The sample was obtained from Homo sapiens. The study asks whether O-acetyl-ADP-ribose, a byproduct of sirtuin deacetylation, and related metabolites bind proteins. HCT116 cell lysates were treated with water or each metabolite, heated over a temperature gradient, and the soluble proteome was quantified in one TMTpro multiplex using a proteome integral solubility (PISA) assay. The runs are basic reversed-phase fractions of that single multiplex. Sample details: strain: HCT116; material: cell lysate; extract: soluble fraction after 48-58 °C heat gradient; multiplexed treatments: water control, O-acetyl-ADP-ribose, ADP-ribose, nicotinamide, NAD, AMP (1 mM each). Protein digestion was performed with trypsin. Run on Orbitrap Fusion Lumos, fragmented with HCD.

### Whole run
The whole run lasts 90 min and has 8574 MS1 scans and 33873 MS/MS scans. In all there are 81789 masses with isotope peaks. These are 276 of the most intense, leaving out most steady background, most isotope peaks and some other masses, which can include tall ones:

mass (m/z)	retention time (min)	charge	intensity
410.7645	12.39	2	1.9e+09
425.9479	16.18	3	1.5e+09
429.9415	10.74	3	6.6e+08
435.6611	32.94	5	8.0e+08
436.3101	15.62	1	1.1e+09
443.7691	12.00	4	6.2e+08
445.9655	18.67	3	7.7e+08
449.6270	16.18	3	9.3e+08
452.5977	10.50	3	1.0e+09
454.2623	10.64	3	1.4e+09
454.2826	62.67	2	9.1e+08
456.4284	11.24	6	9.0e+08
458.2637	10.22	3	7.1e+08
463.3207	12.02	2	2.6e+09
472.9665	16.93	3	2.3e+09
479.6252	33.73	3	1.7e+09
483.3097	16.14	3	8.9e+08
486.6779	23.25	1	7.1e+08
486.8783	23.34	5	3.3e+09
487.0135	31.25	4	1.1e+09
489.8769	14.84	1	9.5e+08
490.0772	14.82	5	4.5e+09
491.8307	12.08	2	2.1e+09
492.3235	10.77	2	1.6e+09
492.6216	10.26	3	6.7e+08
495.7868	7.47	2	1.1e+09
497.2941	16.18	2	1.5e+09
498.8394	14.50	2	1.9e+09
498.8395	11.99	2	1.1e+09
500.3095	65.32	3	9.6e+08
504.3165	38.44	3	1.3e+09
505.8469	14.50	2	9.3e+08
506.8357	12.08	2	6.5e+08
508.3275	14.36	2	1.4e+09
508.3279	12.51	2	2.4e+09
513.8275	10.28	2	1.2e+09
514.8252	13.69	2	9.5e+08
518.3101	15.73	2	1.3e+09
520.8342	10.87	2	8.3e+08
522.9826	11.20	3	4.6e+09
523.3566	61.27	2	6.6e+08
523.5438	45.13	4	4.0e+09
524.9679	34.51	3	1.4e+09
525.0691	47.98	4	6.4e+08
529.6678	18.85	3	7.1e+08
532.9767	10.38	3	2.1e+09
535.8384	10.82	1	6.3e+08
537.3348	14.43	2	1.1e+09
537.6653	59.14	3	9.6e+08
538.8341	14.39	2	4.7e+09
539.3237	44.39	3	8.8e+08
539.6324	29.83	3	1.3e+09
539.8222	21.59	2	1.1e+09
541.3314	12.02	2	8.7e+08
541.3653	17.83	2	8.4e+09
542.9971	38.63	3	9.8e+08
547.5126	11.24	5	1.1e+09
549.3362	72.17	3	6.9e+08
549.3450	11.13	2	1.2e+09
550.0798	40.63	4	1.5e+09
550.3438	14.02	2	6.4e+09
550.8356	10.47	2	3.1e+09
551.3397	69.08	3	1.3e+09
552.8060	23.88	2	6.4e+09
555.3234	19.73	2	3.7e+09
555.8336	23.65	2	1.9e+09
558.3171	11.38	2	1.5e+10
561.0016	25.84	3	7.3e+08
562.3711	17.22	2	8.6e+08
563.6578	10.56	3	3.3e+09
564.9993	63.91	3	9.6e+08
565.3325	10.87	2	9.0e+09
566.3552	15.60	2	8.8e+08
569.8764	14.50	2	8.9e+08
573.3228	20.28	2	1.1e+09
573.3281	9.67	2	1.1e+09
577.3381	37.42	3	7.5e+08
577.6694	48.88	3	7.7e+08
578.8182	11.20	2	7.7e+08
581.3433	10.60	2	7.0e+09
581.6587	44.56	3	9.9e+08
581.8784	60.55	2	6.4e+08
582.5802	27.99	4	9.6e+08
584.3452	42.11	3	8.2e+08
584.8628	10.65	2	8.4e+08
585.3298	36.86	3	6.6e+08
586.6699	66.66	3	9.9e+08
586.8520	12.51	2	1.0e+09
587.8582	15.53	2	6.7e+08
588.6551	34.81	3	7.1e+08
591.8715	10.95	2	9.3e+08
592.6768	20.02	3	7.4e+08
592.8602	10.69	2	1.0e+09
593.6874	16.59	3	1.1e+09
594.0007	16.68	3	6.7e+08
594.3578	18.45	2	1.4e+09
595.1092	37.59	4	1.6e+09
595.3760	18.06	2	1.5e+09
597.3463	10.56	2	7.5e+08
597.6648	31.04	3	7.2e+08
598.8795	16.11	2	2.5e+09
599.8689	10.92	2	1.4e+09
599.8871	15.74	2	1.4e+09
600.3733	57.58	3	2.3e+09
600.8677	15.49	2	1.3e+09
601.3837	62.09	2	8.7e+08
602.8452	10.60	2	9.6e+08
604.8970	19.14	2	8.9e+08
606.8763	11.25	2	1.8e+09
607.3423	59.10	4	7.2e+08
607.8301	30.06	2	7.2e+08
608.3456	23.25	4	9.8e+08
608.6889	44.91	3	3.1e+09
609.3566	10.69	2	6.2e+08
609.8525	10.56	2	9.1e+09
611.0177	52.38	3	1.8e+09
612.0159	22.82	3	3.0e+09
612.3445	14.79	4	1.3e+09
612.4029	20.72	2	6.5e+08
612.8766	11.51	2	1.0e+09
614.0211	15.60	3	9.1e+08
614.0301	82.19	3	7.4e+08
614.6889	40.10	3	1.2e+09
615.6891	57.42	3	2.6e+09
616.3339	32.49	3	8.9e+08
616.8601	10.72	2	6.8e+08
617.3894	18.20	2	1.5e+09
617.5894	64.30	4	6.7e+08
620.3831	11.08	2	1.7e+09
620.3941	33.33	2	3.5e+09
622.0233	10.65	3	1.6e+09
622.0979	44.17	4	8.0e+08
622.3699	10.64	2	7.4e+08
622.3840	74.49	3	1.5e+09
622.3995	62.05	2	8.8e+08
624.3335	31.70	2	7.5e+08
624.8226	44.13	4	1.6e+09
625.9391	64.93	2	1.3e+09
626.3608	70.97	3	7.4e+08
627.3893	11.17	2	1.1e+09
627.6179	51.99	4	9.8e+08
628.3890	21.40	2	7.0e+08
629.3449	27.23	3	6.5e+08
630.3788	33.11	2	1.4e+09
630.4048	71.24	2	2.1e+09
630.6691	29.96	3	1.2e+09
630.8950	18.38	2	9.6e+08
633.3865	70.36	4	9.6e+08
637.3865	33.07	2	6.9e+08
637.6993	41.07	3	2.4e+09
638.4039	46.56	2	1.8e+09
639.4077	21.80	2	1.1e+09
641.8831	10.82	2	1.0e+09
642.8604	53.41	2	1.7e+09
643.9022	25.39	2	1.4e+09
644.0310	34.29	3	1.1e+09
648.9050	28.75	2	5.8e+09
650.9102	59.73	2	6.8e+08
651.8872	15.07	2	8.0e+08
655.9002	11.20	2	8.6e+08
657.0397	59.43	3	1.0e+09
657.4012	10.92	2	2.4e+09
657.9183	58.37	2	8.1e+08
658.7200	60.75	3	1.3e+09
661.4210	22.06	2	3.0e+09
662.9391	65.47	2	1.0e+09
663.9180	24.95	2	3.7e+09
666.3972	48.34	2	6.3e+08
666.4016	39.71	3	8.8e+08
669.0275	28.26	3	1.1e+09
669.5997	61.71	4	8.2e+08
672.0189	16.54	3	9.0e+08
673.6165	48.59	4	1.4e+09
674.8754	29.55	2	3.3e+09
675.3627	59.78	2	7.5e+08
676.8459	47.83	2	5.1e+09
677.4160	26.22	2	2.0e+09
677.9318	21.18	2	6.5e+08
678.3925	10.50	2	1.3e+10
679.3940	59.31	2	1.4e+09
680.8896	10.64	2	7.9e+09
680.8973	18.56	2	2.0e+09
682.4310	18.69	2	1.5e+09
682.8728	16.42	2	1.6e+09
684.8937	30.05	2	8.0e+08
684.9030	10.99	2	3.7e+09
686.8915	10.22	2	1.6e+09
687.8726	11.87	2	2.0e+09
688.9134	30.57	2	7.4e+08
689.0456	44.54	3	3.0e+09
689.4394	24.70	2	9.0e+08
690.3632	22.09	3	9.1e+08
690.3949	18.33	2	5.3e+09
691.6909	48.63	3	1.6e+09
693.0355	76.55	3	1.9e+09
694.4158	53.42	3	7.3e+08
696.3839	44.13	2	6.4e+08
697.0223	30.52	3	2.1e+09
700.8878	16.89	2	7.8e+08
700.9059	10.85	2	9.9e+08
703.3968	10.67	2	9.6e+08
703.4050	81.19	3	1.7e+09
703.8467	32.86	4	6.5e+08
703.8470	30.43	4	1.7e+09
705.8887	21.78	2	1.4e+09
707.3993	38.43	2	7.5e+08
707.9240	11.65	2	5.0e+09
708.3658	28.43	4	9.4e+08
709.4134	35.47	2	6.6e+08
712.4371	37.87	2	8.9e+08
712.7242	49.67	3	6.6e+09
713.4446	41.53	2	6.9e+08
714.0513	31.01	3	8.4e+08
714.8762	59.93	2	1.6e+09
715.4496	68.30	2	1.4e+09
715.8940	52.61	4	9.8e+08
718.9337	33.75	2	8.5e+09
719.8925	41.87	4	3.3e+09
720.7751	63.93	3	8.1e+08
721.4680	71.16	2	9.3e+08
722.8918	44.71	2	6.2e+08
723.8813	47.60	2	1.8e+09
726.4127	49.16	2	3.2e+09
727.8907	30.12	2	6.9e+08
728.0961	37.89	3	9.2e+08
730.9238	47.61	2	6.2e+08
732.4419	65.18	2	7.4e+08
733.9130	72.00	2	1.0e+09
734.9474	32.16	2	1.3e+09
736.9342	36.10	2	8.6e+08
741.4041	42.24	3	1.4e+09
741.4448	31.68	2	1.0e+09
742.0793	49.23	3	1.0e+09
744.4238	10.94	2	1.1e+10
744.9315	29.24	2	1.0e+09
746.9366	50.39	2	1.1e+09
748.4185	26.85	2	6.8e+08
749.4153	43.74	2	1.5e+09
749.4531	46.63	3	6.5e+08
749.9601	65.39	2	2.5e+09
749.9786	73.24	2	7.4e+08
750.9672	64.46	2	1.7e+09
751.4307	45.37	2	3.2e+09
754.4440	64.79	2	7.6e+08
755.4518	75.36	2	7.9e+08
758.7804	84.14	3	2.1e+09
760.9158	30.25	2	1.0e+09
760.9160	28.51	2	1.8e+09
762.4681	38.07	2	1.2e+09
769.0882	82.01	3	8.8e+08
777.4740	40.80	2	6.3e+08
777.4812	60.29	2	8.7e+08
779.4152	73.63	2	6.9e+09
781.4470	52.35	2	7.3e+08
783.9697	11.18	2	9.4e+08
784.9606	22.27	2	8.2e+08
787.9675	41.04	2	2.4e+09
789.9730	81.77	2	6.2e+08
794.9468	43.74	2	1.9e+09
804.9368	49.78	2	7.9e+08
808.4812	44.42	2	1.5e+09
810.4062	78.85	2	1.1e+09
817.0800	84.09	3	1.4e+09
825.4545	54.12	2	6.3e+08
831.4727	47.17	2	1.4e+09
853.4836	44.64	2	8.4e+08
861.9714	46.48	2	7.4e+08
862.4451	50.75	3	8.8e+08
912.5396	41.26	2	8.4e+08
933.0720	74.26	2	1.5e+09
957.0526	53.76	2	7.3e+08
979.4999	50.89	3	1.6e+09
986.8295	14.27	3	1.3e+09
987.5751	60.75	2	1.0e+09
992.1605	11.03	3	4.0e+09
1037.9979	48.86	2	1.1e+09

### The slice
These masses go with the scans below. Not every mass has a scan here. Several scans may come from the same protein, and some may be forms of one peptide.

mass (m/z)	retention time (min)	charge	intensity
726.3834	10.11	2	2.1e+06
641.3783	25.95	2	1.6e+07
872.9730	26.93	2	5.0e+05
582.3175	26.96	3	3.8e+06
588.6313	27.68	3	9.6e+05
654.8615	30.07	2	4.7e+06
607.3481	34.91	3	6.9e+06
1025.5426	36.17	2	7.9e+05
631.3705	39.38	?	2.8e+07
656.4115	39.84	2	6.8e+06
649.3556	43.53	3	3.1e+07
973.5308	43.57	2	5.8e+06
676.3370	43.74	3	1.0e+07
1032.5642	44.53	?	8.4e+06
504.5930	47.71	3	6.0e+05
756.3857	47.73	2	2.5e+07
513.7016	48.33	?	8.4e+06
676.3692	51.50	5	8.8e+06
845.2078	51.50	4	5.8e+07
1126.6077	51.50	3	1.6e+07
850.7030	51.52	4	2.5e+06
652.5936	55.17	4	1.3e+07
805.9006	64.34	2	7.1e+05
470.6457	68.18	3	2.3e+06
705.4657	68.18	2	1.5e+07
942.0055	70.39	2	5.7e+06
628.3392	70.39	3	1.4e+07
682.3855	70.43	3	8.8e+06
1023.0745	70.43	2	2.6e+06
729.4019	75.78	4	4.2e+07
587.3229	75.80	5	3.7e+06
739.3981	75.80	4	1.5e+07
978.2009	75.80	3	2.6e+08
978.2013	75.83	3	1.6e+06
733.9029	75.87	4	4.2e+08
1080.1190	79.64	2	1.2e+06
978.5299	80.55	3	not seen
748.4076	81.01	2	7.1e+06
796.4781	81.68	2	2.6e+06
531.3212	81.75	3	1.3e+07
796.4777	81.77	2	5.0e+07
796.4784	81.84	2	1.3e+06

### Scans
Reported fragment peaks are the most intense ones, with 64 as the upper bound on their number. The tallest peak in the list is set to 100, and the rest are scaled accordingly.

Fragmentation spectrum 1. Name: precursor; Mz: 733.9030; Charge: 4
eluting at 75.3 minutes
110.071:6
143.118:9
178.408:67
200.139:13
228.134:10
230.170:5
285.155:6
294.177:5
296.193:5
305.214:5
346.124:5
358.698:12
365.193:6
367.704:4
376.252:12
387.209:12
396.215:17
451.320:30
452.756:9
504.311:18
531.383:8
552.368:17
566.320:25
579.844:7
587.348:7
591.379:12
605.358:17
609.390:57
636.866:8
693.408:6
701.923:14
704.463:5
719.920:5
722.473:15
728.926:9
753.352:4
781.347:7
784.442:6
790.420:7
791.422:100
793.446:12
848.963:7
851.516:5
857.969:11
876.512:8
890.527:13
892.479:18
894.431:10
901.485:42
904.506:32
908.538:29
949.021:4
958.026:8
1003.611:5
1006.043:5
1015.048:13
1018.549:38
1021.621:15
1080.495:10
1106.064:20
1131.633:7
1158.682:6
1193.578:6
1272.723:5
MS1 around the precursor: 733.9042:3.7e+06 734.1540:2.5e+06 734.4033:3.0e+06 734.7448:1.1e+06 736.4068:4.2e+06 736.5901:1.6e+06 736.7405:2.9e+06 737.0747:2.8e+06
Assignment: [TMTpro]-AQTEGINISEEALNHLGEIGTK[TMTpro]
Est. probability: 0.99
Protein: RuvB-like 1 (RUVBL1, Q9Y265)
Ion assignments: b5 (791.42), y3 (609.39), y14++ (901.49), b7 (1018.55), b6 (904.51), y1 (451.32), y6 (908.54), b18++ (1106.06), y14-H2O++ (892.48), b2 (504.31), y2 (552.37), b3 (605.36), y4 (722.47), y7 (1021.62), y16++ (1015.05), y6-H2O (890.53), int(IN-CO) (200.14), b1 (376.25), y3-H2O (591.38), y12++ (793.45), y13++ (857.97), int(IN) (228.13), y11++ (728.93), a6 (876.51), y15++ (958.03), y9++ (636.87), y8++ (579.84), y13-H2O++ (848.96), b8 (1131.63), b3-H2O (587.35), y12-H2O++ (784.44), int(LNH) (365.19), int(GIN) (285.16), y8 (1158.68), y10++ (693.41), immonium H (110.07), y7-H2O (1003.61), y11-H2O++ (719.92), y3-H2O++ (296.19), y16-H2O++ (1006.04), y9 (1272.72), y4-H2O (704.46), int(SEE) (346.12), y5 (851.52), tag ion (305.21), y15-H2O++ (949.02)

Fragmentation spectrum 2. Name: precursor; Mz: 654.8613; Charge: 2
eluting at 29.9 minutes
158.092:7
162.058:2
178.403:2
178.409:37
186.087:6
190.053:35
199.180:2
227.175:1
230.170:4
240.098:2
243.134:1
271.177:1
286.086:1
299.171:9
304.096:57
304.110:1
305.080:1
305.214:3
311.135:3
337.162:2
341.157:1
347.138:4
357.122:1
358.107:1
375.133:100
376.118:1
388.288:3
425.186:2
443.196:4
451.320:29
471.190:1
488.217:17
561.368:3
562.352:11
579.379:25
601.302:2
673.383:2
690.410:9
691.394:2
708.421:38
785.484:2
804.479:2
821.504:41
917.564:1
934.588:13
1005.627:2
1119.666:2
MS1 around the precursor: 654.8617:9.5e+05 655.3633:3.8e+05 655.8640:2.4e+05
Assignment: [Acetyl]-M[Oxidation]NALLEQK[TMTpro]
Est. probability: 0.99
Protein: Ankyrin repeat domain-containing protein 40 (ANKRD40, Q6AI12)
Ion assignments: b3 (375.13), b2 (304.10), y4 (821.50), y3 (708.42), b1 (190.05), y1 (451.32), y2 (579.38), b4 (488.22), y5 (934.59), y2-NH3 (562.35), y3-H2O (690.41), int(NAL) (299.17), int(NA-CO) (158.09), int(NA) (186.09), a3 (347.14), tag ion (305.21), y2-H2O (561.37), b3-CH4SO (311.14), b2-CH4SO (240.10), y4-NH3 (804.48), y6 (1005.63), a1 (162.06), y7 (1119.67), b5 (601.30), int(LL-CO) (199.18), y3-NH3 (691.39), b4-NH3 (471.19), b3-H2O (357.12), y5-NH3 (917.56), int(LL) (227.18), b2-H2O (286.09), b3-NH3 (358.11), int(LE) (243.13)

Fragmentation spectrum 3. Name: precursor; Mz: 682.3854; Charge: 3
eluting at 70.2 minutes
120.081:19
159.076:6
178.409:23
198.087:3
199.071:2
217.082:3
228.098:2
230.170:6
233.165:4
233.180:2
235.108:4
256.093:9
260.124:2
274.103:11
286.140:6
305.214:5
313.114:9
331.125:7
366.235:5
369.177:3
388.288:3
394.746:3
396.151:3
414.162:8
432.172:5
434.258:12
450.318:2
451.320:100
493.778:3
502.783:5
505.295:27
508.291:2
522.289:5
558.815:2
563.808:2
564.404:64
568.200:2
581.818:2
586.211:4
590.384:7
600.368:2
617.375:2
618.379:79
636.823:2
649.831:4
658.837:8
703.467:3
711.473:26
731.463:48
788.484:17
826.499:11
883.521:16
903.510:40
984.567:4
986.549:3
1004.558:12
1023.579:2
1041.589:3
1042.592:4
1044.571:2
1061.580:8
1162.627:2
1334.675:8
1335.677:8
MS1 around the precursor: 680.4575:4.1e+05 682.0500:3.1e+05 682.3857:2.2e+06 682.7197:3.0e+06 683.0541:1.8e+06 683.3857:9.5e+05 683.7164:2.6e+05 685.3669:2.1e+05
Assignment: [TMTpro]-EALLGDTGTGDFLK[TMTpro]
Est. probability: 0.99
Protein: Acetyl-coenzyme A transporter 1 (SLC33A1, O00400)
Ion assignments: y1 (451.32), b3 (618.38), y2 (564.40), b4 (731.46), b6 (903.51), b2 (505.30), y3 (711.47), immonium F (120.08), b5 (788.48), y5 (883.52), b1 (434.26), b7 (1004.56), y4 (826.50), int(GDT) (274.10), int(GDT-H2O) (256.09), b11 isotope (1335.68), b11 (1334.68), b8 (1061.58), int(GDTG) (331.13), a3 (590.38), int(LGD) (286.14), int(TG) (159.08), tag ion (305.21), y7 isotope (1042.59), y6 (984.57), a4 (703.47), y7 (1041.59), int(DT) (217.08), b7-H2O (986.55), b9 (1162.63), b3-H2O (600.37), int(TGT) (260.12), y7-H2O (1023.58), int(DT-H2O) (199.07)

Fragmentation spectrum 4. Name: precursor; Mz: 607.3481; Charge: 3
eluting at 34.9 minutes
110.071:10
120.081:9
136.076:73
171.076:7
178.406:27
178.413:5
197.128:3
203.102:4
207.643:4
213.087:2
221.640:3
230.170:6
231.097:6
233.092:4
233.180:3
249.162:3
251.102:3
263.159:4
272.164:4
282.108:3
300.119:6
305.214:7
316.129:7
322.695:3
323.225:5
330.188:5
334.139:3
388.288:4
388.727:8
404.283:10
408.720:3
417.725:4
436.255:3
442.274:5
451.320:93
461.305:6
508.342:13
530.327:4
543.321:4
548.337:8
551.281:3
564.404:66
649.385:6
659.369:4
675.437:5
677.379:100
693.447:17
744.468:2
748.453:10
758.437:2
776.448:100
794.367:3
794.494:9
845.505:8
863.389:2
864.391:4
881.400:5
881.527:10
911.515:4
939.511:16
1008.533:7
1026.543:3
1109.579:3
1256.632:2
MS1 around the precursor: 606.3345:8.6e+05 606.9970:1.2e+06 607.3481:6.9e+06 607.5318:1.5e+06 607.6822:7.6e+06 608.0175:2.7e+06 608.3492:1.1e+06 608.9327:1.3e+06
Assignment: [TMTpro]-VGSEVYSTEIK[TMTpro]
Est. probability: 0.99
Protein: RuvB-like 1 (RUVBL1, Q9Y265)
Ion assignments: b4 (677.38), b5 (776.45), y1 (451.32), immonium Y (136.08), y2 (564.40), y3 (693.45), b6 (939.51), y5 (881.53), a5 (748.45), b1 (404.28), y4 (794.49), b3 (548.34), tag ion (305.21), b7-H2O (1008.53), int(TE) (231.10), b2 (461.31), a4 (649.39), y3-H2O (675.44), b4-H2O (659.37), int(TE-CO) (203.10), b3-H2O (530.33), int(YS-H2O) (233.09), a6 (911.52), b7 (1026.54), int(YS) (251.10), b8-H2O (1109.58), b5-H2O (758.44), b9 (1256.63), int(TE-H2O) (213.09)

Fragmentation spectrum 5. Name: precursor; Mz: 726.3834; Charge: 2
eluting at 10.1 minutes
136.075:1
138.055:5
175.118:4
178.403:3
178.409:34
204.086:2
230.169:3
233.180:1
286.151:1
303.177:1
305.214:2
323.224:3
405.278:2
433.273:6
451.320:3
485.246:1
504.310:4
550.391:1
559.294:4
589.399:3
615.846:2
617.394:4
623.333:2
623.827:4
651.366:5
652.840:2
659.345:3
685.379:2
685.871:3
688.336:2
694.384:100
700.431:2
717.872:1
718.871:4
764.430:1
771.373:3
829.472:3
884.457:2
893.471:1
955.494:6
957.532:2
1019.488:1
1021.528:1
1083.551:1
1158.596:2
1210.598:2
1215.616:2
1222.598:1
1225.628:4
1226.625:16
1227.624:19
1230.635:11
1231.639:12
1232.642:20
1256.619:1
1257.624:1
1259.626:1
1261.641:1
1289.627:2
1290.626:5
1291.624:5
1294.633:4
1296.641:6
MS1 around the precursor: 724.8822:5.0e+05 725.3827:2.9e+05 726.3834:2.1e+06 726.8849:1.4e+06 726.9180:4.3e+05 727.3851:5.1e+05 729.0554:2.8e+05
Assignment: [TMTpro]-QALM[Oxidation]EQQQR
Est. probability: 0.90
Protein: Intersectin-2 (ITSN2, Q9NZM3)
Ion assignments: prec-CH4SO++ (694.38), b1 (433.27), y8-CH4SO (955.49), y4 (559.29), b3 (617.39), y1 (175.12), b2 (504.31), a3 (589.40), y6-CH4SO (771.37), b5-CH4SO (829.47), y7-CH4SO (884.46), tag ion (305.21), a1 (405.28), y5 (688.34), b6-CH4SO (957.53), b4-CH4SO (700.43), prec-NH3++ (717.87), b4 (764.43), b5 (893.47), y2-NH3 (286.15), b6 (1021.53), b8-H2O (1259.63), y8 (1019.49), y2 (303.18)

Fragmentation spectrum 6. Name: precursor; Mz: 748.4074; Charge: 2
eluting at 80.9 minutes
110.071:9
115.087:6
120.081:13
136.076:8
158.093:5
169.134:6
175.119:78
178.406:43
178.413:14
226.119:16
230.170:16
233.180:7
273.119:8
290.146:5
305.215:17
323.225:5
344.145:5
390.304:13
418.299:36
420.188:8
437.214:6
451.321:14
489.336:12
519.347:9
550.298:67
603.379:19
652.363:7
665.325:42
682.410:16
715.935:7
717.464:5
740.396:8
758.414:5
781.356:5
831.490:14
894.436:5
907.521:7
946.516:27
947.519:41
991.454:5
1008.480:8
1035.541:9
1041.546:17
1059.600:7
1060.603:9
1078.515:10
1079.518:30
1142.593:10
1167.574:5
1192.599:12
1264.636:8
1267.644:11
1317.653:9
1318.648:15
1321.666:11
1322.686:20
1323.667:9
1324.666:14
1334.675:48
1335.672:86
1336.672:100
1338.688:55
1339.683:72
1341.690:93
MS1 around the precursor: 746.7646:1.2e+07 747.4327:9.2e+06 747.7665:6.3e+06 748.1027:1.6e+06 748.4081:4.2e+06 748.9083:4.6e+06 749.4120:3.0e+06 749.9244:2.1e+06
Assignment: [TMTpro]-LANIDDLFDR
Est. probability: 0.99
Protein: Glycogenin-1 (GYG1, P46976)
Ion assignments: y1 (175.12), y4 (550.30), y5 (665.33), b1 (418.30), b6 (946.52), b3 (603.38), tag ion (305.22), b5 (831.49), immonium F (120.08), a1 (390.30), b2 (489.34), y9 (1078.52), b7 isotope (1060.60), y2-NH3 (273.12), y3-NH3 (420.19), b7 (1059.60), y3 (437.21), y2 (290.15), int(IDD) (344.15), y1-NH3 (158.09)

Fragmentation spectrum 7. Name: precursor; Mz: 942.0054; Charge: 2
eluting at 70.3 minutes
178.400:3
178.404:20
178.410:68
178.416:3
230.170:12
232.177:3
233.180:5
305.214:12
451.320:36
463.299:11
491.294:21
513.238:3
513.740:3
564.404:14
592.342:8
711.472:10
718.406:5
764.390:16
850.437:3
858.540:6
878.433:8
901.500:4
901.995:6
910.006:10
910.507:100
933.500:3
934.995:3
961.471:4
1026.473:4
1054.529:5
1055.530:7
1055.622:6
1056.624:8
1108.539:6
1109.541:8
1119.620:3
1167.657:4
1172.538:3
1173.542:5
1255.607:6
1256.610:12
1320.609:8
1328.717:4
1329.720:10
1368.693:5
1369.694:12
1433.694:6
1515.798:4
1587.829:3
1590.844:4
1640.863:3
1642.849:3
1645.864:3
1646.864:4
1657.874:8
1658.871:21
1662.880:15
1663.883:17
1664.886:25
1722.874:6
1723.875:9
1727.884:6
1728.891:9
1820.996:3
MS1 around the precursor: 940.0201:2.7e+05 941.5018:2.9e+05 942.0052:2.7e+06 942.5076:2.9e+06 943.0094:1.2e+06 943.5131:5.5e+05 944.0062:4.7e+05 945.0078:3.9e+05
Assignment: [TMTpro]-WTGDNM[Oxidation]FFIK[TMTpro]
Est. probability: 0.99
Protein: Isoform 2 of Oxidation resistance protein 1 (OXR1, Q8N573-2) (or a close relative)
Ion assignments: y1 (451.32), b1 (491.29), b4 (764.39), y2 (564.40), tag ion (305.21), a1 (463.30), y3 (711.47), prec-CH4SO++ (910.01), b2 (592.34), b5 (878.43), b7-CH4SO isotope (1109.54), y6-CH4SO (1055.62), y4 (858.54), b7-CH4SO (1108.54), b8-CH4SO (1255.61), b9-CH4SO (1368.69), y9-CH4SO (1328.72), b6-CH4SO (961.47), y6 (1119.62), a5 (850.44), b7 (1172.54), prec-NH3++ (933.50)

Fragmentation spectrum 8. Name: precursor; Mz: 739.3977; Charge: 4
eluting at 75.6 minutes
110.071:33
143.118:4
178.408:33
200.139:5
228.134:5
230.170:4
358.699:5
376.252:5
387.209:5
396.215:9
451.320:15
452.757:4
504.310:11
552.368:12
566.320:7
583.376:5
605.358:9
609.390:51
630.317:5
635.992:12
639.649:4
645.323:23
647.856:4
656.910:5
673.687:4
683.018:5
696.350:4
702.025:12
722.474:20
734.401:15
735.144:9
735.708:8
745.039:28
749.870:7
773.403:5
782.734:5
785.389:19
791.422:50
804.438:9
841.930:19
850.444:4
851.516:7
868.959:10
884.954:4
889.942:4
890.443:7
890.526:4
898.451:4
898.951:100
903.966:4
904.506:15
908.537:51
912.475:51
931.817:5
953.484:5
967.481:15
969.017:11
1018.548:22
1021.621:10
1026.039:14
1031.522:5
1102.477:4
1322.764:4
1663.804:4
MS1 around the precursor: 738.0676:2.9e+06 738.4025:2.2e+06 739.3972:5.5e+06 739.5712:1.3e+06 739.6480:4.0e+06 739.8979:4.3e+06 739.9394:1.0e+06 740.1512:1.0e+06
Assignment: not identified

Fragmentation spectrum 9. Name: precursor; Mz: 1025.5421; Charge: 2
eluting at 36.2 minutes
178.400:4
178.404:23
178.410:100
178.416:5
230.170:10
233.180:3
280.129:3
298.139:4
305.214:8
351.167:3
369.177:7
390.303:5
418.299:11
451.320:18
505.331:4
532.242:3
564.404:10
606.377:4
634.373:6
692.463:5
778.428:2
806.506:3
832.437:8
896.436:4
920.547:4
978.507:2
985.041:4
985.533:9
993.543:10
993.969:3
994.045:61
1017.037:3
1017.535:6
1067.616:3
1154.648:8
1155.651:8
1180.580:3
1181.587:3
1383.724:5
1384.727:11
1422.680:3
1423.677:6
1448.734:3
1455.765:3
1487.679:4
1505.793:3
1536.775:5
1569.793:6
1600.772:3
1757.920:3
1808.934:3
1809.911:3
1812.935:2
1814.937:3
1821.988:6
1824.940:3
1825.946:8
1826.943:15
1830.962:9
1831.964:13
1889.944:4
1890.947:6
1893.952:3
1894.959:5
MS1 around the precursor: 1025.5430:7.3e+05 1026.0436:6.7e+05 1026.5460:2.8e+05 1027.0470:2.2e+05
Assignment: [TMTpro]-LSEM[Oxidation]DSFNNQLK[TMTpro]
Est. probability: 0.99
Protein: Intersectin-2 (ITSN2, Q9NZM3)
Ion assignments: y1 (451.32), b1 (418.30), y2 (564.40), prec-CH4SO++ (993.54), tag ion (305.21), b5-CH4SO (832.44), y7 isotope (1155.65), y7 (1154.65), b3 (634.37), prec-NH3++ isotope (1017.54), a1 (390.30), y3 (692.46), b2 (505.33), y5 (920.55), b5 (896.44), a3 (606.38), y4 (806.51), y6 (1067.62), b8-CH4SO isotope (1181.59), b8-CH4SO (1180.58), prec-NH3++ (1017.04), b10-CH4SO (1422.68)

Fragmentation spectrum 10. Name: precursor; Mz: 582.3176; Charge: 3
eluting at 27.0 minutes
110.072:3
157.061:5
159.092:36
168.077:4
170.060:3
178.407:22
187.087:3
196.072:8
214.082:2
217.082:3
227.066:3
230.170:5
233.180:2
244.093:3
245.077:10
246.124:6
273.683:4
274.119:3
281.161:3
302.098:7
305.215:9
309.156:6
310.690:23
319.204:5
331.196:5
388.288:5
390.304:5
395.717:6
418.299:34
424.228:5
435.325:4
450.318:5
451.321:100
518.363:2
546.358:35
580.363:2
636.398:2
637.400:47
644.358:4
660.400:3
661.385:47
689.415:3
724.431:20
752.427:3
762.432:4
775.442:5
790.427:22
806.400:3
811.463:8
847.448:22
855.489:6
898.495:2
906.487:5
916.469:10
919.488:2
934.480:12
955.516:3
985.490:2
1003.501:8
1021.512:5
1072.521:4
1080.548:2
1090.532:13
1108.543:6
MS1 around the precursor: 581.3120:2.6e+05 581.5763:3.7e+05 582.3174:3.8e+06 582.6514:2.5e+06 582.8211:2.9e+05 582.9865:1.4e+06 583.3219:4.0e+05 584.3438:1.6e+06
Assignment: [TMTpro]-LQDEGSSSWK[TMTpro]
Est. probability: 0.99
Protein: Acetyl-coenzyme A transporter 1 (SLC33A1, O00400)
Ion assignments: y1 (451.32), y2 (637.40), b3 (661.39), immonium W (159.09), b2 (546.36), b1 (418.30), y2-NH3++ (310.69), b4 (790.43), b5 (847.45), y3 (724.43), b8-H2O (1090.53), b6 (934.48), int(DE) (245.08), b6-H2O (916.47), tag ion (305.22), y4 (811.46), b7-H2O (1003.50), int(DEG) (302.10), int(SW-CO) (246.12), b8 (1108.54), a6 (906.49), y2++ (319.20), b7 (1021.51), a1 (390.30), a4 (762.43), b3-NH3 (644.36), int(QD) (244.09), int(SW) (274.12), y6 (955.52), int(DE-CO) (217.08), int(DE-H2O) (227.07), a8 (1080.55), a2 (518.36), y5 (898.50)

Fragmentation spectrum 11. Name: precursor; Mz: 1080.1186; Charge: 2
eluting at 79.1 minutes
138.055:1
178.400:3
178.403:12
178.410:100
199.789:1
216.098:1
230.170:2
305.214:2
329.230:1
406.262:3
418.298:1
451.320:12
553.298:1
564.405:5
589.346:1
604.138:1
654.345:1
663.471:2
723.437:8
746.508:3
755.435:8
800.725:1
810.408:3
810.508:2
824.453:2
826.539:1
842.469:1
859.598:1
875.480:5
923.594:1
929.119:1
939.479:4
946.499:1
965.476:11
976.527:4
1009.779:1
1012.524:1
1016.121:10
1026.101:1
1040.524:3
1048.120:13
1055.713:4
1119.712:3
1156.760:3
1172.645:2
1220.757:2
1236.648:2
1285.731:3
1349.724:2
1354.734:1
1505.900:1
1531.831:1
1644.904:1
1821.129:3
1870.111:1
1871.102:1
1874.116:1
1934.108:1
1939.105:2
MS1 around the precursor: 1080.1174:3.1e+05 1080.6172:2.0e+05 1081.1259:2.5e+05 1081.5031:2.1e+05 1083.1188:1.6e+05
Assignment: [TMTpro]-TM[Oxidation]TGLDTPVLM[Oxidation]VIK[TMTpro]
Est. probability: 0.99
Protein: Isoform 2 of Oxidation resistance protein 1 (OXR1, Q8N573-2) (or a close relative)
Ion assignments: prec-CH4SO++ (1048.12), y1 (451.32), b6-CH4SO (875.48), y2 (564.41), b6 (939.48), y7-CH4SO (1055.71), b7-CH4SO (976.53), b7 (1040.52), b1 (406.26), y7 (1119.71), y8-CH4SO (1156.76), b10-CH4SO (1285.73), y4-CH4SO (746.51), b10 (1349.72), tag ion (305.21), y3 (663.47), y8 (1220.76), b9 (1236.65), b9-CH4SO (1172.65), b5 (824.45), y4 (810.51), b3 (654.35), b2 (553.30), a7 (1012.52), y5-CH4SO (859.60), y11 (1505.90), b12-CH4SO (1531.83), y5 (923.59)

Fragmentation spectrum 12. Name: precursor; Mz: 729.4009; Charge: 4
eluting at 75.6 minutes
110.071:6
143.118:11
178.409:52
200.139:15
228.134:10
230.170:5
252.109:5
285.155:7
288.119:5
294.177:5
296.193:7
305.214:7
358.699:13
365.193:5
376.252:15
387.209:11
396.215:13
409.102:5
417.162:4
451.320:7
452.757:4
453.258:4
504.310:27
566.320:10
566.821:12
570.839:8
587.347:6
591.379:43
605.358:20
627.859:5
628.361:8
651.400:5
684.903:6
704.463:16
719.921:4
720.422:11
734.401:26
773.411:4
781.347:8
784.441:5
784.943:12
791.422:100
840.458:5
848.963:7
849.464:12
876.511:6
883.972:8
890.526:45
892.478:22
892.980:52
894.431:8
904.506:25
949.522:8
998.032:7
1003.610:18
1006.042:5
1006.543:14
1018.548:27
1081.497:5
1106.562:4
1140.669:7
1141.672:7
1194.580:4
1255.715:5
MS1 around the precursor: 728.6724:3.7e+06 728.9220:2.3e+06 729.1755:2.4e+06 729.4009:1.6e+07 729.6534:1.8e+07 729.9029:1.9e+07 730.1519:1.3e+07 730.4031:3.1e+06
Compared with scan 1, this peptide measures about 18.01 Da lighter. The peaks in common include scan 1's b1, b2, b3, b5, b6, b7 and y1. Shifted by that mass: that scan's y3 to 591.38, y4 to 704.46, y6 to 890.53, y7 to 1003.61, y8 to 1140.67.
Assignment: [TMTpro]-AQTEGINISEEALNHLGEIGT[Dehydrated]K[TMTpro]
Est. probability: 0.90
Protein: RuvB-like 1 (RUVBL1, Q9Y265)
Ion assignments: b5 (791.42), y6 (890.53), y3 (591.38), b7 (1018.55), b2 (504.31), b4 (734.40), b6 (904.51), y14++ (892.48), b3 (605.36), y7 (1003.61), y4 (704.46), int(IN-CO) (200.14), b1 (376.25), y13++ isotope (849.46), int(IN) (228.13), y14-NH3++ (883.97), y8++ (570.84), y8 isotope (1141.67), int(GIN) (285.16), y3++ (296.19), y1 (451.32), y13++ (848.96), tag ion (305.21), y8 (1140.67), b3-H2O (587.35), immonium H (110.07), a6 (876.51), y12++ (784.44), int(LNH) (365.19), y16++ (1006.04), int(NH) (252.11), int(TEG) (288.12), y9++ (627.86), int(SEEA) (417.16), b5-H2O (773.41), y11++ (719.92)

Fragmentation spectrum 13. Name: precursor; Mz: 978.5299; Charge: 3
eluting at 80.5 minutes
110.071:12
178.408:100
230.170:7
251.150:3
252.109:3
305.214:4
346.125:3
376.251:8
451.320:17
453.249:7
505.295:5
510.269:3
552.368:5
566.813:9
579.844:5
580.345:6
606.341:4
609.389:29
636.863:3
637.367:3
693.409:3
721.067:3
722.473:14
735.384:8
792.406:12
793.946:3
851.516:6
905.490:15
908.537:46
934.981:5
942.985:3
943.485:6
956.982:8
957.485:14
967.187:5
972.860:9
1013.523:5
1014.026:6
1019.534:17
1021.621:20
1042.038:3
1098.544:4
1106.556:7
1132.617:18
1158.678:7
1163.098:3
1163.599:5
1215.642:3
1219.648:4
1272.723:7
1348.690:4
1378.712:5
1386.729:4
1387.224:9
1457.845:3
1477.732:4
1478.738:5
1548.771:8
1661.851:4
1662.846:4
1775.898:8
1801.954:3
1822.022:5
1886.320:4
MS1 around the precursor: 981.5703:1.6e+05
Relative to scan 1, the neutral mass is about 0.98 Da heavier. Recurring here: scan 1's y5, y6, y7, y8, y8++, y9, y9++ and y10++. Moved by the same mass: scan 1's b2 to 505.30, b3 to 606.34, b5 to 792.41, b6 to 905.49, b7 to 1019.53.
Assignment: [TMTpro]-AQ[Deamidated]TEGINISEEALNHLGEIGTK[TMTpro]
Est. probability: 0.99
Protein: RuvB-like 1 (RUVBL1, Q9Y265)
Ion assignments: y6 (908.54), y3 (609.39), y7 (1021.62), b8 (1132.62), b7 (1019.53), y1 (451.32), b6 (905.49), b15++ isotope (957.49), y4 (722.47), immonium H (110.07), b5 (792.41), prec-NH3+++ (972.86), b12 (1548.77), b14 (1775.90), b1 (376.25), b4 (735.38), b15++ (956.98), y9 (1272.72), b18++ (1106.56), y8 (1158.68), b16++ isotope (1014.03), y8++ isotope (580.35), y5 (851.52), b19++ isotope (1163.60), y2 (552.37), b2 (505.30), y8++ (579.84), b11 isotope (1478.74), b16++ (1013.52), b11 (1477.73), tag ion (305.21), b10 (1348.69), b13 isotope (1662.85), b3 (606.34), b9 (1219.65), b13 (1661.85), y9++ isotope (637.37), int(HL) (251.15), b17++ (1042.04), y10++ (693.41), y9++ (636.86), b19++ (1163.10), int(NH) (252.11), y14 (1801.95), int(SEE) (346.13)

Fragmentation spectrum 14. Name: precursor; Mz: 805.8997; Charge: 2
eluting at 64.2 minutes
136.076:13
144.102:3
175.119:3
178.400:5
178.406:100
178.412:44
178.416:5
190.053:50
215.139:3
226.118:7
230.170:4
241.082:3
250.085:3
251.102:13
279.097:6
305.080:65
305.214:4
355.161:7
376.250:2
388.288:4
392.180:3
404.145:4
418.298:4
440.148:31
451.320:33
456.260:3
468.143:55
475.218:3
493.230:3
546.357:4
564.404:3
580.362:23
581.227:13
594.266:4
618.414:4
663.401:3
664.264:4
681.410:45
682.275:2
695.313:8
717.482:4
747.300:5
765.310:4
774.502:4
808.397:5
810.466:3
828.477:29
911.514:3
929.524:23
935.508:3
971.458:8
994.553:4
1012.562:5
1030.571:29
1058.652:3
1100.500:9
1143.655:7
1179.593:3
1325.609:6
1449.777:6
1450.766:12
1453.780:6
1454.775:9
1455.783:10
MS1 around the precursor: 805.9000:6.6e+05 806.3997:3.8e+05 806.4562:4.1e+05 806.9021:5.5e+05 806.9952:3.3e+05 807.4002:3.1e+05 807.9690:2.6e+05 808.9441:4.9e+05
Assignment: [Acetyl]-M[Oxidation]DYLTTFTEK[TMTpro]
Est. probability: 0.99
Protein: Isoform 2 of Oxidation resistance protein 1 (OXR1, Q8N573-2)
Ion assignments: b2 (305.08), b3 (468.14), b1 (190.05), y3 (681.41), y1 (451.32), a3 (440.15), y6 (1030.57), y4 (828.48), y2 (580.36), y5 (929.52), b4 (581.23), int(DY-CO) (251.10), immonium Y (136.08), y7 (1143.66), int(DY) (279.10), y6-H2O (1012.56), b5-H2O (664.26), b3-CH4SO (404.15), tag ion (305.21), b6-H2O (765.31), y5-H2O (911.51), int(DYLT) (493.23), int(DYL) (392.18), b2-CH4SO (241.08), y4-H2O (810.47), int(LT) (215.14), y5-H2O++ (456.26), y3-H2O (663.40), b5 (682.28)

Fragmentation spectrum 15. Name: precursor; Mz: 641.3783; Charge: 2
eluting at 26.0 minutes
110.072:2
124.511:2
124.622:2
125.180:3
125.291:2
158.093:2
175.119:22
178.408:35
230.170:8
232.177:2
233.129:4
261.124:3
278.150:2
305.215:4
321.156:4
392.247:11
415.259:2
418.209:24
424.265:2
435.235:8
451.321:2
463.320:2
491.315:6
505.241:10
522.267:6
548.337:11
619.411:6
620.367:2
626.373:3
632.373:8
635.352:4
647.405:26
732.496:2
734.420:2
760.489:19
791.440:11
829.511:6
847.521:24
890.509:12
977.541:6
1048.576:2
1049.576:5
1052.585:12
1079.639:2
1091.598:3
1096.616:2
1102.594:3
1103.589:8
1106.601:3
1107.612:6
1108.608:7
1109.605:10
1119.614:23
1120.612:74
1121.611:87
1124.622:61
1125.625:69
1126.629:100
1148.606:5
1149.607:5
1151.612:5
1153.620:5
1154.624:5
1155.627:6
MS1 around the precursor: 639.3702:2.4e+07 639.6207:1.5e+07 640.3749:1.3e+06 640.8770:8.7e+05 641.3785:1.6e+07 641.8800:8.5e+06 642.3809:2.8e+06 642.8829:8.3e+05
Assignment: [TMTpro]-SVGVISPYR
Est. probability: 0.99
Protein: Helicase MOV-10 (MOV10, Q9HCE1)
Ion assignments: b4 (647.41), y3-NH3 (418.21), b6 (847.52), y1 (175.12), b5 (760.49), y8 (890.51), b1 (392.25), b3 (548.34), y7 (791.44), y4-NH3 (505.24), y3 (435.24), prec-H2O++ (632.37), a4 (619.41), y4 (522.27), b6-H2O (829.51), b2 (491.32), y2-NH3 (321.16), tag ion (305.22), y5 (635.35), a2 (463.32), y1-NH3 (158.09), y6 (734.42), a5 (732.50)

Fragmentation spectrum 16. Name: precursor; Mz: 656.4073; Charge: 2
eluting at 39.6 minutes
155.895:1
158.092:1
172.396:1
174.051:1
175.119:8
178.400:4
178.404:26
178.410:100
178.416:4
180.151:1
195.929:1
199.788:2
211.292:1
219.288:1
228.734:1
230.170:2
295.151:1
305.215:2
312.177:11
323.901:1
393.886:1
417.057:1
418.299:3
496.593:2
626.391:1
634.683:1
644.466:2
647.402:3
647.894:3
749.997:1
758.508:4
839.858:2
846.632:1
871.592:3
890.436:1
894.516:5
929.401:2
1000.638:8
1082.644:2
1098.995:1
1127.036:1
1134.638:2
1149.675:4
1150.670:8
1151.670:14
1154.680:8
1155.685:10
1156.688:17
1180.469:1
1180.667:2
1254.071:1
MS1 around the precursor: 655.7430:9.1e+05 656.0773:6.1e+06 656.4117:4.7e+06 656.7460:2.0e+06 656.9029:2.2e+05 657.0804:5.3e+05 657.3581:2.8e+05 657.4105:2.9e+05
Assignment: [TMTpro]-ILLNIEHR
Est. probability: 0.98
Protein: Serine/threonine-protein kinase mTOR (MTOR, P42345)
Ion assignments: y2 (312.18), y1 (175.12), b6 (1000.64), y7 (894.52), b4 (758.51), b1 (418.30), b5 (871.59), prec-NH3++ (647.89), prec-H2O++ (647.40), tag ion (305.22), b3 (644.47), y2-NH3 (295.15), y1-NH3 (158.09)

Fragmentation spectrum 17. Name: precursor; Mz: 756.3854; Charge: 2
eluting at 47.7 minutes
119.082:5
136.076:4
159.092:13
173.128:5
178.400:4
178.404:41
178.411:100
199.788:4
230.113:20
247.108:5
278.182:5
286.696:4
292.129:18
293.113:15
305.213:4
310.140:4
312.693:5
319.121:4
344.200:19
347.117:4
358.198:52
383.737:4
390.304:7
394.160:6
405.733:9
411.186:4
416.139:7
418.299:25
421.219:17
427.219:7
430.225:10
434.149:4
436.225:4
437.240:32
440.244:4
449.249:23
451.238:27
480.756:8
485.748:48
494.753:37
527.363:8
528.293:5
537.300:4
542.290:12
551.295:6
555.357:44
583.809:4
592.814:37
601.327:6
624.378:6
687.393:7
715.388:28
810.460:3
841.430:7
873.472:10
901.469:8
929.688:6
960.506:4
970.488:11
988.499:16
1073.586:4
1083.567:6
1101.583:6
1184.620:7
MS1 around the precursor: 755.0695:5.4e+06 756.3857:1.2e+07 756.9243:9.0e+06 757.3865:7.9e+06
Assignment: [TMTpro]-LHC[Carbamidomethyl]WSLTQY
Est. probability: 0.99
Protein: Glycogenin-1 (GYG1, P46976)
Ion assignments: b5-H2O++ (485.75), b2 (555.36), b5++ (494.75), b7-H2O++ (592.81), b3 (715.39), b4++ (451.24), b1 (418.30), int(TQ) (230.11), y2-H2O (292.13), b5 (988.50), y2-NH3 (293.11), immonium W (159.09), b6-H2O++ (542.29), b5-H2O (970.49), a4 (873.47), a2 (527.36), b4 (901.47), a3 (687.39), int(C[Carbamidomethyl]WS-H2O) (416.14), a1 (390.30), b7-H2O (1184.62), b6++ (551.30), y3-NH3 (394.16), b6 (1101.58), b6-H2O (1083.57), a6 (1073.59), int(C[Carbamidomethyl]W) (347.12), y2 (310.14), immonium Y (136.08), a5 (960.51), y3 (411.19), int(C[Carbamidomethyl]WS) (434.15), tag ion (305.21), int(C[Carbamidomethyl]W-CO) (319.12)

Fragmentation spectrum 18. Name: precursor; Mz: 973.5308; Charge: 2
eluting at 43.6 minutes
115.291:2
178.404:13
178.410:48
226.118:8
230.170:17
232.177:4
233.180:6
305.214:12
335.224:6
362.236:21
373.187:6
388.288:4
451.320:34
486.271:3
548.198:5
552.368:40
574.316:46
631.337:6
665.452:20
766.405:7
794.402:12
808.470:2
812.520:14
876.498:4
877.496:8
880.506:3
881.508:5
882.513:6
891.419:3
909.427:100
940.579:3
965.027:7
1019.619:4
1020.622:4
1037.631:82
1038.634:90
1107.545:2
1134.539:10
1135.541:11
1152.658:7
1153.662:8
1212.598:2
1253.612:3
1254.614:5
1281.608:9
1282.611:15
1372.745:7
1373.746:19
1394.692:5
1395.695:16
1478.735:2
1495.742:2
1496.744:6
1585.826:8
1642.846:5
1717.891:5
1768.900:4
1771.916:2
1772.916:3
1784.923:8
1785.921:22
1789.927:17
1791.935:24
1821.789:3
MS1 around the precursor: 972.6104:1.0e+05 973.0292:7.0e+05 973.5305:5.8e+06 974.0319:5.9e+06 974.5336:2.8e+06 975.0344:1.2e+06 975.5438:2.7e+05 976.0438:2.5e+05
Assignment: [TMTpro]-GPDGYDPQFITK[TMTpro]
Est. probability: 0.99
Protein: Helicase MOV-10 (MOV10, Q9HCE1)
Ion assignments: b6 (909.43), y6 isotope (1038.63), y6 (1037.63), b3 (574.32), y2 (552.37), y1 (451.32), b1 (362.24), y3 (665.45), y4 (812.52), b5 (794.40), tag ion (305.21), b8 isotope (1135.54), b8 (1134.54), b9 (1281.61), int(PQ) (226.12), y7 isotope (1153.66), y9 (1372.75), y7 (1152.66), a5 (766.41), b4 (631.34), int(PQF) (373.19), b10 (1394.69), int(PDGYD) (548.20), y6-H2O isotope (1020.62), y6-H2O (1019.62), b6-H2O (891.42), int(PQFI) (486.27), a9 (1253.61), y5 (940.58), b11 (1495.74)

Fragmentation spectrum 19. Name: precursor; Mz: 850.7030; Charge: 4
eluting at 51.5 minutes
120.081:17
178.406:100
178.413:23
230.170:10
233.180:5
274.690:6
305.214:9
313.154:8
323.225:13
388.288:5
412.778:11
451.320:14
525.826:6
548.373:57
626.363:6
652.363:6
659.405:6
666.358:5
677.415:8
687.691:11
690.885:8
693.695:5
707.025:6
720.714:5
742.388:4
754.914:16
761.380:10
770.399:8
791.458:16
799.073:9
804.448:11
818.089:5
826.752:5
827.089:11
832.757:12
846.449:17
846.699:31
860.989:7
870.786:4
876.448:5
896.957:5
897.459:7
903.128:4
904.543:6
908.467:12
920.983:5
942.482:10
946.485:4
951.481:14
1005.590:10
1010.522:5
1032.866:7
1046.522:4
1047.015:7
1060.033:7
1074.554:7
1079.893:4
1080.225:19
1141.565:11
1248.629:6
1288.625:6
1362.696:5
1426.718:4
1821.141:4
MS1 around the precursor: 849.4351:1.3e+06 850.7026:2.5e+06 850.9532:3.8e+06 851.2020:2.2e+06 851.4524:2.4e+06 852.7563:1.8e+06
Assignment: [TMTpro]-SK[TMTpro]PESNEQVLSC[Carbamidomethyl]EYITLNEPK[TMTpro] and a sodium ion in place of a proton (+21.982 Da), position not fixed by the fragments
Est. probability: 0.90
Protein: Pseudouridylate synthase TRUB1 (TRUB1, Q8WWH5)
Ion assignments: y2 (548.37), prec-NH3++++ isotope (846.70), prec-NH3++++ (846.45), b8++ (754.91), y4 (791.46), y1 (451.32), b9++ (804.45), b2++ (412.78), b14++ (1141.57), y6 (1005.59), tag ion (305.21), b7++ (690.89), y3 (677.42), y12++ isotope (897.46), b13++ (1060.03), b10++ (860.99), y2++ (274.69), b6++ (626.36), y3-H2O (659.41), b4++ (525.83), y19++ (1288.63), y5 (904.54), b16++ (1248.63), y12++ (896.96), y14++ (1010.52), b19++ (1426.72), y13++ (946.49)

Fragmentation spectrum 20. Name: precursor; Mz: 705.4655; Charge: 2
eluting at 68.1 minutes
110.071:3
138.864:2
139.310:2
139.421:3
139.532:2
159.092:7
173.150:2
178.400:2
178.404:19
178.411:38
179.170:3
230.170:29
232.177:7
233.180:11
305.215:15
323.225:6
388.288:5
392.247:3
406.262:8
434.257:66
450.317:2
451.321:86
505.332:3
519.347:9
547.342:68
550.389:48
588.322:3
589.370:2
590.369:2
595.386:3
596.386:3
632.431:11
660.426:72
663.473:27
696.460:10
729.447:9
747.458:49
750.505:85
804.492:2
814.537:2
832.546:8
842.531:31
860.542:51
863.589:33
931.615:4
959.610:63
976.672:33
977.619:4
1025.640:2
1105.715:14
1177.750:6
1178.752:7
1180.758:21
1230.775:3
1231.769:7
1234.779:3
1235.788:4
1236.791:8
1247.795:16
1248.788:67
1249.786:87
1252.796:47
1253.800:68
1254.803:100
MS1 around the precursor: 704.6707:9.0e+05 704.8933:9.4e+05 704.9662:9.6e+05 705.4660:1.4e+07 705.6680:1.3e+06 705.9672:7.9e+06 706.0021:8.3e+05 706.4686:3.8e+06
Assignment: [TMTpro]-ELISLVK[TMTpro]
Est. probability: 0.99
Protein: Telomere-associated protein RIF1 (RIF1, Q5UIP0)
Ion assignments: y1 (451.32), y4 (750.51), b3 (660.43), b2 (547.34), b1 (434.26), b6 (959.61), b5 (860.54), b4 (747.46), y2 (550.39), y6 (976.67), y5 (863.59), b5-H2O (842.53), y3 (663.47), tag ion (305.22), a3 (632.43), prec-H2O++ (696.46), a2 (519.35), b4-H2O (729.45), a5 (832.55), a1 (406.26), a6 (931.62)

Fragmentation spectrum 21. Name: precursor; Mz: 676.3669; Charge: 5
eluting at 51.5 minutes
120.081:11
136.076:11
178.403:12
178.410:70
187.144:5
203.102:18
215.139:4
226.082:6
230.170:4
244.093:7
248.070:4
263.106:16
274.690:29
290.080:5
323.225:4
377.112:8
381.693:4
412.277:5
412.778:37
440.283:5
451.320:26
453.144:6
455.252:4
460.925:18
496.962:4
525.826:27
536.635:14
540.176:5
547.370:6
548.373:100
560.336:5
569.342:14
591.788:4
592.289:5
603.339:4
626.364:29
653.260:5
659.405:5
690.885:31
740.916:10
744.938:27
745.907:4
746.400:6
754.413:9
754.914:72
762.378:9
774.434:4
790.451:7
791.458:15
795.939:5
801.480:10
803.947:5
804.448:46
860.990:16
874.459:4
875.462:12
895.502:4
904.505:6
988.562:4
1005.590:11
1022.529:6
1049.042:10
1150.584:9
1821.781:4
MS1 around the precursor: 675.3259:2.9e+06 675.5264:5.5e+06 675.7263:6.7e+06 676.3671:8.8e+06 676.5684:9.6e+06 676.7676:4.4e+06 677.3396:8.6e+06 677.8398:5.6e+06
Against scan 19, the neutral mass is about 21.98 Da lighter. Shared peaks include scan 19's b8++, b9++, b10++, y1, y2, y2++, y4 and y6. Moved by the same mass, divided by the ion's charge: scan 19's b13++ to 1049.04.
Assignment: [TMTpro]-SK[TMTpro]PESNEQVLSC[Carbamidomethyl]EYITLNEPK[TMTpro]
Est. probability: 0.99
Protein: Pseudouridylate synthase TRUB1 (TRUB1, Q8WWH5)
Ion assignments: y2 (548.37), b8++ (754.91), b9++ (804.45), b2++ (412.78), b7++ (690.89), b6++ (626.36), y2++ (274.69), b4++ (525.83), y1 (451.32), b10++ (860.99), y4 (791.46), b5++ (569.34), immonium Y (136.08), y6 (1005.59), b13++ (1049.04), int(SC[Carbamidomethyl]E) (377.11), int(NE) (244.09), int(NE-H2O) (226.08), b8-NH3++ (746.40), int(C[Carbamidomethyl]EY) (453.14), b11++ (904.51), b9-NH3++ (795.94), b5-H2O++ (560.34), y3-H2O (659.41), int(C[Carbamidomethyl]E) (290.08), int(SC[Carbamidomethyl]EY) (540.18), int(IT-CO) (187.14), y4-NH3 (774.43), int(SC[Carbamidomethyl]) (248.07), y6-NH3 (988.56), int(IT) (215.14), b8-H2O++ (745.91), b11-H2O++ (895.50)

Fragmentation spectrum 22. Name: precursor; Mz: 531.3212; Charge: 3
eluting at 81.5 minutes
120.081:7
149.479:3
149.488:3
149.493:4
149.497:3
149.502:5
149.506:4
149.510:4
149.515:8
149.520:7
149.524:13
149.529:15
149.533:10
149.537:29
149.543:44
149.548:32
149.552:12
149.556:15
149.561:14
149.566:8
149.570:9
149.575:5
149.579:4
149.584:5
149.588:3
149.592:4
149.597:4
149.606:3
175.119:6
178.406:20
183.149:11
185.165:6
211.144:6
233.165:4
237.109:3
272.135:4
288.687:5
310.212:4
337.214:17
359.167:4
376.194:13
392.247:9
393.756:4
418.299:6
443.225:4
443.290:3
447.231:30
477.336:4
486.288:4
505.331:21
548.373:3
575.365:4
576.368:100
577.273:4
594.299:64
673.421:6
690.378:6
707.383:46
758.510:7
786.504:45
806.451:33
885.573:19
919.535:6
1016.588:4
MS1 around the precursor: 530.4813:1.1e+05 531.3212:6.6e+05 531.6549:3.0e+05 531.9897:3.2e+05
Assignment: [TMTpro]-SIAPIVIFASNR
Est. probability: 0.99
Protein: RuvB-like 1 (RUVBL1, Q9Y265)
Ion assignments: b3 (576.37), y5 (594.30), y6 (707.38), b5 (786.50), y7 (806.45), y4 (447.23), b2 (505.33), b6 (885.57), y3 (376.19), int(PI-CO) (183.15), b1 (392.25), a5 (758.51), immonium F (120.08), y1 (175.12), y8 (919.54), int(PI) (211.14), b4 (673.42), y3-NH3 (359.17), y5-NH3 (577.27), y9 (1016.59), a2 (477.34), y2-NH3 (272.14), int(PIV) (310.21), a3 (548.37)

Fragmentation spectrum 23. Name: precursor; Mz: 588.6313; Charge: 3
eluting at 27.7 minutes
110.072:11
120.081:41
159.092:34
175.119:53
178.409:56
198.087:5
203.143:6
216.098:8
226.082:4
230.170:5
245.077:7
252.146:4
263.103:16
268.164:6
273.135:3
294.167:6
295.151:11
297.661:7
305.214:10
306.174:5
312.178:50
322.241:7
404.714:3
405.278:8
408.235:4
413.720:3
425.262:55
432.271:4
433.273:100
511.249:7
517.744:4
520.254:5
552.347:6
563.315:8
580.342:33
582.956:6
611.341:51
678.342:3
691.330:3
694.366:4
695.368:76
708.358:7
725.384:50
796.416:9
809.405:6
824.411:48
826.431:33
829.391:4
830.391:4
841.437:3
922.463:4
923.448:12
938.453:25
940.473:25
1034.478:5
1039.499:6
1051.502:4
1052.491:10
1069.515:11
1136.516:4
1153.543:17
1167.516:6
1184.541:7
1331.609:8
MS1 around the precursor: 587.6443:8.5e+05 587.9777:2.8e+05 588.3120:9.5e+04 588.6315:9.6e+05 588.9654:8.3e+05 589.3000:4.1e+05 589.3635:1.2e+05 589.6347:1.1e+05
Assignment: [TMTpro]-QFDENTNWLHR
Est. probability: 0.99
Protein: Kinesin-like protein KIF18A (KIF18A, Q8NI77)
Ion assignments: b1 (433.27), b3 (695.37), y3 (425.26), y1 (175.12), y4 (611.34), y5 (725.38), y2 (312.18), b4 (824.41), immonium F (120.08), immonium W (159.09), y6 (826.43), b2 (580.34), b5 (938.45), y7 (940.47), b7 (1153.54), int(FD) (263.10), y7-NH3 (923.45), y8 (1069.52), y2-NH3 (295.15), immonium H (110.07), tag ion (305.21), y8-NH3 (1052.49), a4 (796.42), int(NT) (216.10), y10 (1331.61), b2-NH3 (563.32), a1 (405.28), y5-NH3 (708.36), int(DE) (245.08), y9 (1184.54), y4-NH3++ (297.66), y2-H2O (294.17), y6-NH3 (809.41), prec-NH3+++ (582.96), y9-NH3 (1167.52), a2 (552.35), b6 (1039.50), y4++ (306.17), int(NT-H2O) (198.09), y8-H2O (1051.50), b7-NH3 (1136.52), y7-H2O (922.46), y3-NH3 (408.24), y6++ (413.72), b3-NH3 (678.34), y6-H2O++ (404.71)

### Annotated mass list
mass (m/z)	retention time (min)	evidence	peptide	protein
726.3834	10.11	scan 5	[TMTpro]-QALM[Oxidation]EQQQR	ITSN2
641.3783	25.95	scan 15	[TMTpro]-SVGVISPYR	MOV10
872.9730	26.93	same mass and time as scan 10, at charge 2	[TMTpro]-LQDEGSSSWK[TMTpro]	SLC33A1
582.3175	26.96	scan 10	[TMTpro]-LQDEGSSSWK[TMTpro]	SLC33A1
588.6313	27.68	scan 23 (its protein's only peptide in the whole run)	[TMTpro]-QFDENTNWLHR	KIF18A (rests on one peptide)
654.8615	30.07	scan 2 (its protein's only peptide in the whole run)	[Acetyl]-M[Oxidation]NALLEQK[TMTpro]	ANKRD40 (rests on one peptide)
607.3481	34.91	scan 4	[TMTpro]-VGSEVYSTEIK[TMTpro]	RUVBL1
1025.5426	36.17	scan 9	[TMTpro]-LSEM[Oxidation]DSFNNQLK[TMTpro]	ITSN2
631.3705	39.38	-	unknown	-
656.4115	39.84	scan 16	[TMTpro]-ILLNIEHR	MTOR
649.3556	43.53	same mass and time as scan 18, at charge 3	[TMTpro]-GPDGYDPQFITK[TMTpro]	MOV10
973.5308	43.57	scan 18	[TMTpro]-GPDGYDPQFITK[TMTpro]	MOV10
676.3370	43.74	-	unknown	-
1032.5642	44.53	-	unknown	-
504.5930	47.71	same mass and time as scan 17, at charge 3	[TMTpro]-LHC[Carbamidomethyl]WSLTQY	GYG1
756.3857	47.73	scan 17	[TMTpro]-LHC[Carbamidomethyl]WSLTQY	GYG1
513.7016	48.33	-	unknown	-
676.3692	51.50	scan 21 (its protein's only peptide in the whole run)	[TMTpro]-SK[TMTpro]PESNEQVLSC[Carbamidomethyl]EYITLNEPK[TMTpro]	TRUB1 (rests on one peptide)
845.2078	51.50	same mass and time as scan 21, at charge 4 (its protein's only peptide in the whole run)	[TMTpro]-SK[TMTpro]PESNEQVLSC[Carbamidomethyl]EYITLNEPK[TMTpro]	TRUB1 (rests on one peptide)
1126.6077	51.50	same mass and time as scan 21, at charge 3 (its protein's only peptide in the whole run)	[TMTpro]-SK[TMTpro]PESNEQVLSC[Carbamidomethyl]EYITLNEPK[TMTpro]	TRUB1 (rests on one peptide)
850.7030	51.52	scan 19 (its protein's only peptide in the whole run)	[TMTpro]-SK[TMTpro]PESNEQVLSC[Carbamidomethyl]EYITLNEPK[TMTpro] plus a sodium ion in place of a proton (+21.982 Da), site not determined	TRUB1 (rests on one peptide)
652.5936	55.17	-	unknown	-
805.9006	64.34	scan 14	[Acetyl]-M[Oxidation]DYLTTFTEK[TMTpro]	OXR1
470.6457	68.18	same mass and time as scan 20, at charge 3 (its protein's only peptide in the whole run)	[TMTpro]-ELISLVK[TMTpro]	RIF1 (rests on one peptide)
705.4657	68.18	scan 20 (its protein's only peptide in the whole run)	[TMTpro]-ELISLVK[TMTpro]	RIF1 (rests on one peptide)
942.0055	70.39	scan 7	[TMTpro]-WTGDNM[Oxidation]FFIK[TMTpro]	OXR1 (or a close relative)
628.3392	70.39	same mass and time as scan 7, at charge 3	[TMTpro]-WTGDNM[Oxidation]FFIK[TMTpro]	OXR1 (or a close relative)
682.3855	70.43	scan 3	[TMTpro]-EALLGDTGTGDFLK[TMTpro]	SLC33A1
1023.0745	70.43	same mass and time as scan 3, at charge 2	[TMTpro]-EALLGDTGTGDFLK[TMTpro]	SLC33A1
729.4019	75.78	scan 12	[TMTpro]-AQTEGINISEEALNHLGEIGT[Dehydrated]K[TMTpro]	RUVBL1
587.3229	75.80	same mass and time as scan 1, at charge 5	[TMTpro]-AQTEGINISEEALNHLGEIGTK[TMTpro]	RUVBL1
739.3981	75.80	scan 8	unknown	-
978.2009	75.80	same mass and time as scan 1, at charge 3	[TMTpro]-AQTEGINISEEALNHLGEIGTK[TMTpro]	RUVBL1
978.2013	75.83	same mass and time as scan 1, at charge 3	[TMTpro]-AQTEGINISEEALNHLGEIGTK[TMTpro]	RUVBL1
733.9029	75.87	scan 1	[TMTpro]-AQTEGINISEEALNHLGEIGTK[TMTpro]	RUVBL1
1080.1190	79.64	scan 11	[TMTpro]-TM[Oxidation]TGLDTPVLM[Oxidation]VIK[TMTpro]	OXR1 (or a close relative)
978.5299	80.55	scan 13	[TMTpro]-AQ[Deamidated]TEGINISEEALNHLGEIGTK[TMTpro]	RUVBL1
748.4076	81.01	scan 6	[TMTpro]-LANIDDLFDR	GYG1
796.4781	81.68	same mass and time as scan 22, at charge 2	[TMTpro]-SIAPIVIFASNR	RUVBL1
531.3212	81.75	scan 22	[TMTpro]-SIAPIVIFASNR	RUVBL1
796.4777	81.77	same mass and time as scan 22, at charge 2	[TMTpro]-SIAPIVIFASNR	RUVBL1
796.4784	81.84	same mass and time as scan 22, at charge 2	[TMTpro]-SIAPIVIFASNR	RUVBL1

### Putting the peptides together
- Scans 1, 4, 12, 13 and 22: 3 peptides of RuvB-like 1 (RUVBL1, Q9Y265). These scans cover residues 97-107, 322-333 and 379-400 of its 456 residues.
- Scans 3 and 10: 2 peptides of Acetyl-coenzyme A transporter 1 (SLC33A1, O00400). These scans cover residues 50-63 and 535-544 of its 549 residues.
- Scans 5 and 9: 2 peptides of Intersectin-2 (ITSN2, Q9NZM3). These scans cover residues 383-391 and 610-621 of its 1697 residues.
- Scans 6 and 17: 2 peptides of Glycogenin-1 (GYG1, P46976). These scans cover residues 87-95 and 108-117 of its 350 residues.
- Scans 7, 11 and 14: 3 peptides of Isoform 2 of Oxidation resistance protein 1 (OXR1, Q8N573-2). These scans cover residues 1-10, 720-733 and 774-783 of its 839 residues. 2 of the peptides could also come from a close relative.
- Scans 15 and 18: 2 peptides of Helicase MOV-10 (MOV10, Q9HCE1). These scans cover residues 716-727 and 826-834 of its 1003 residues.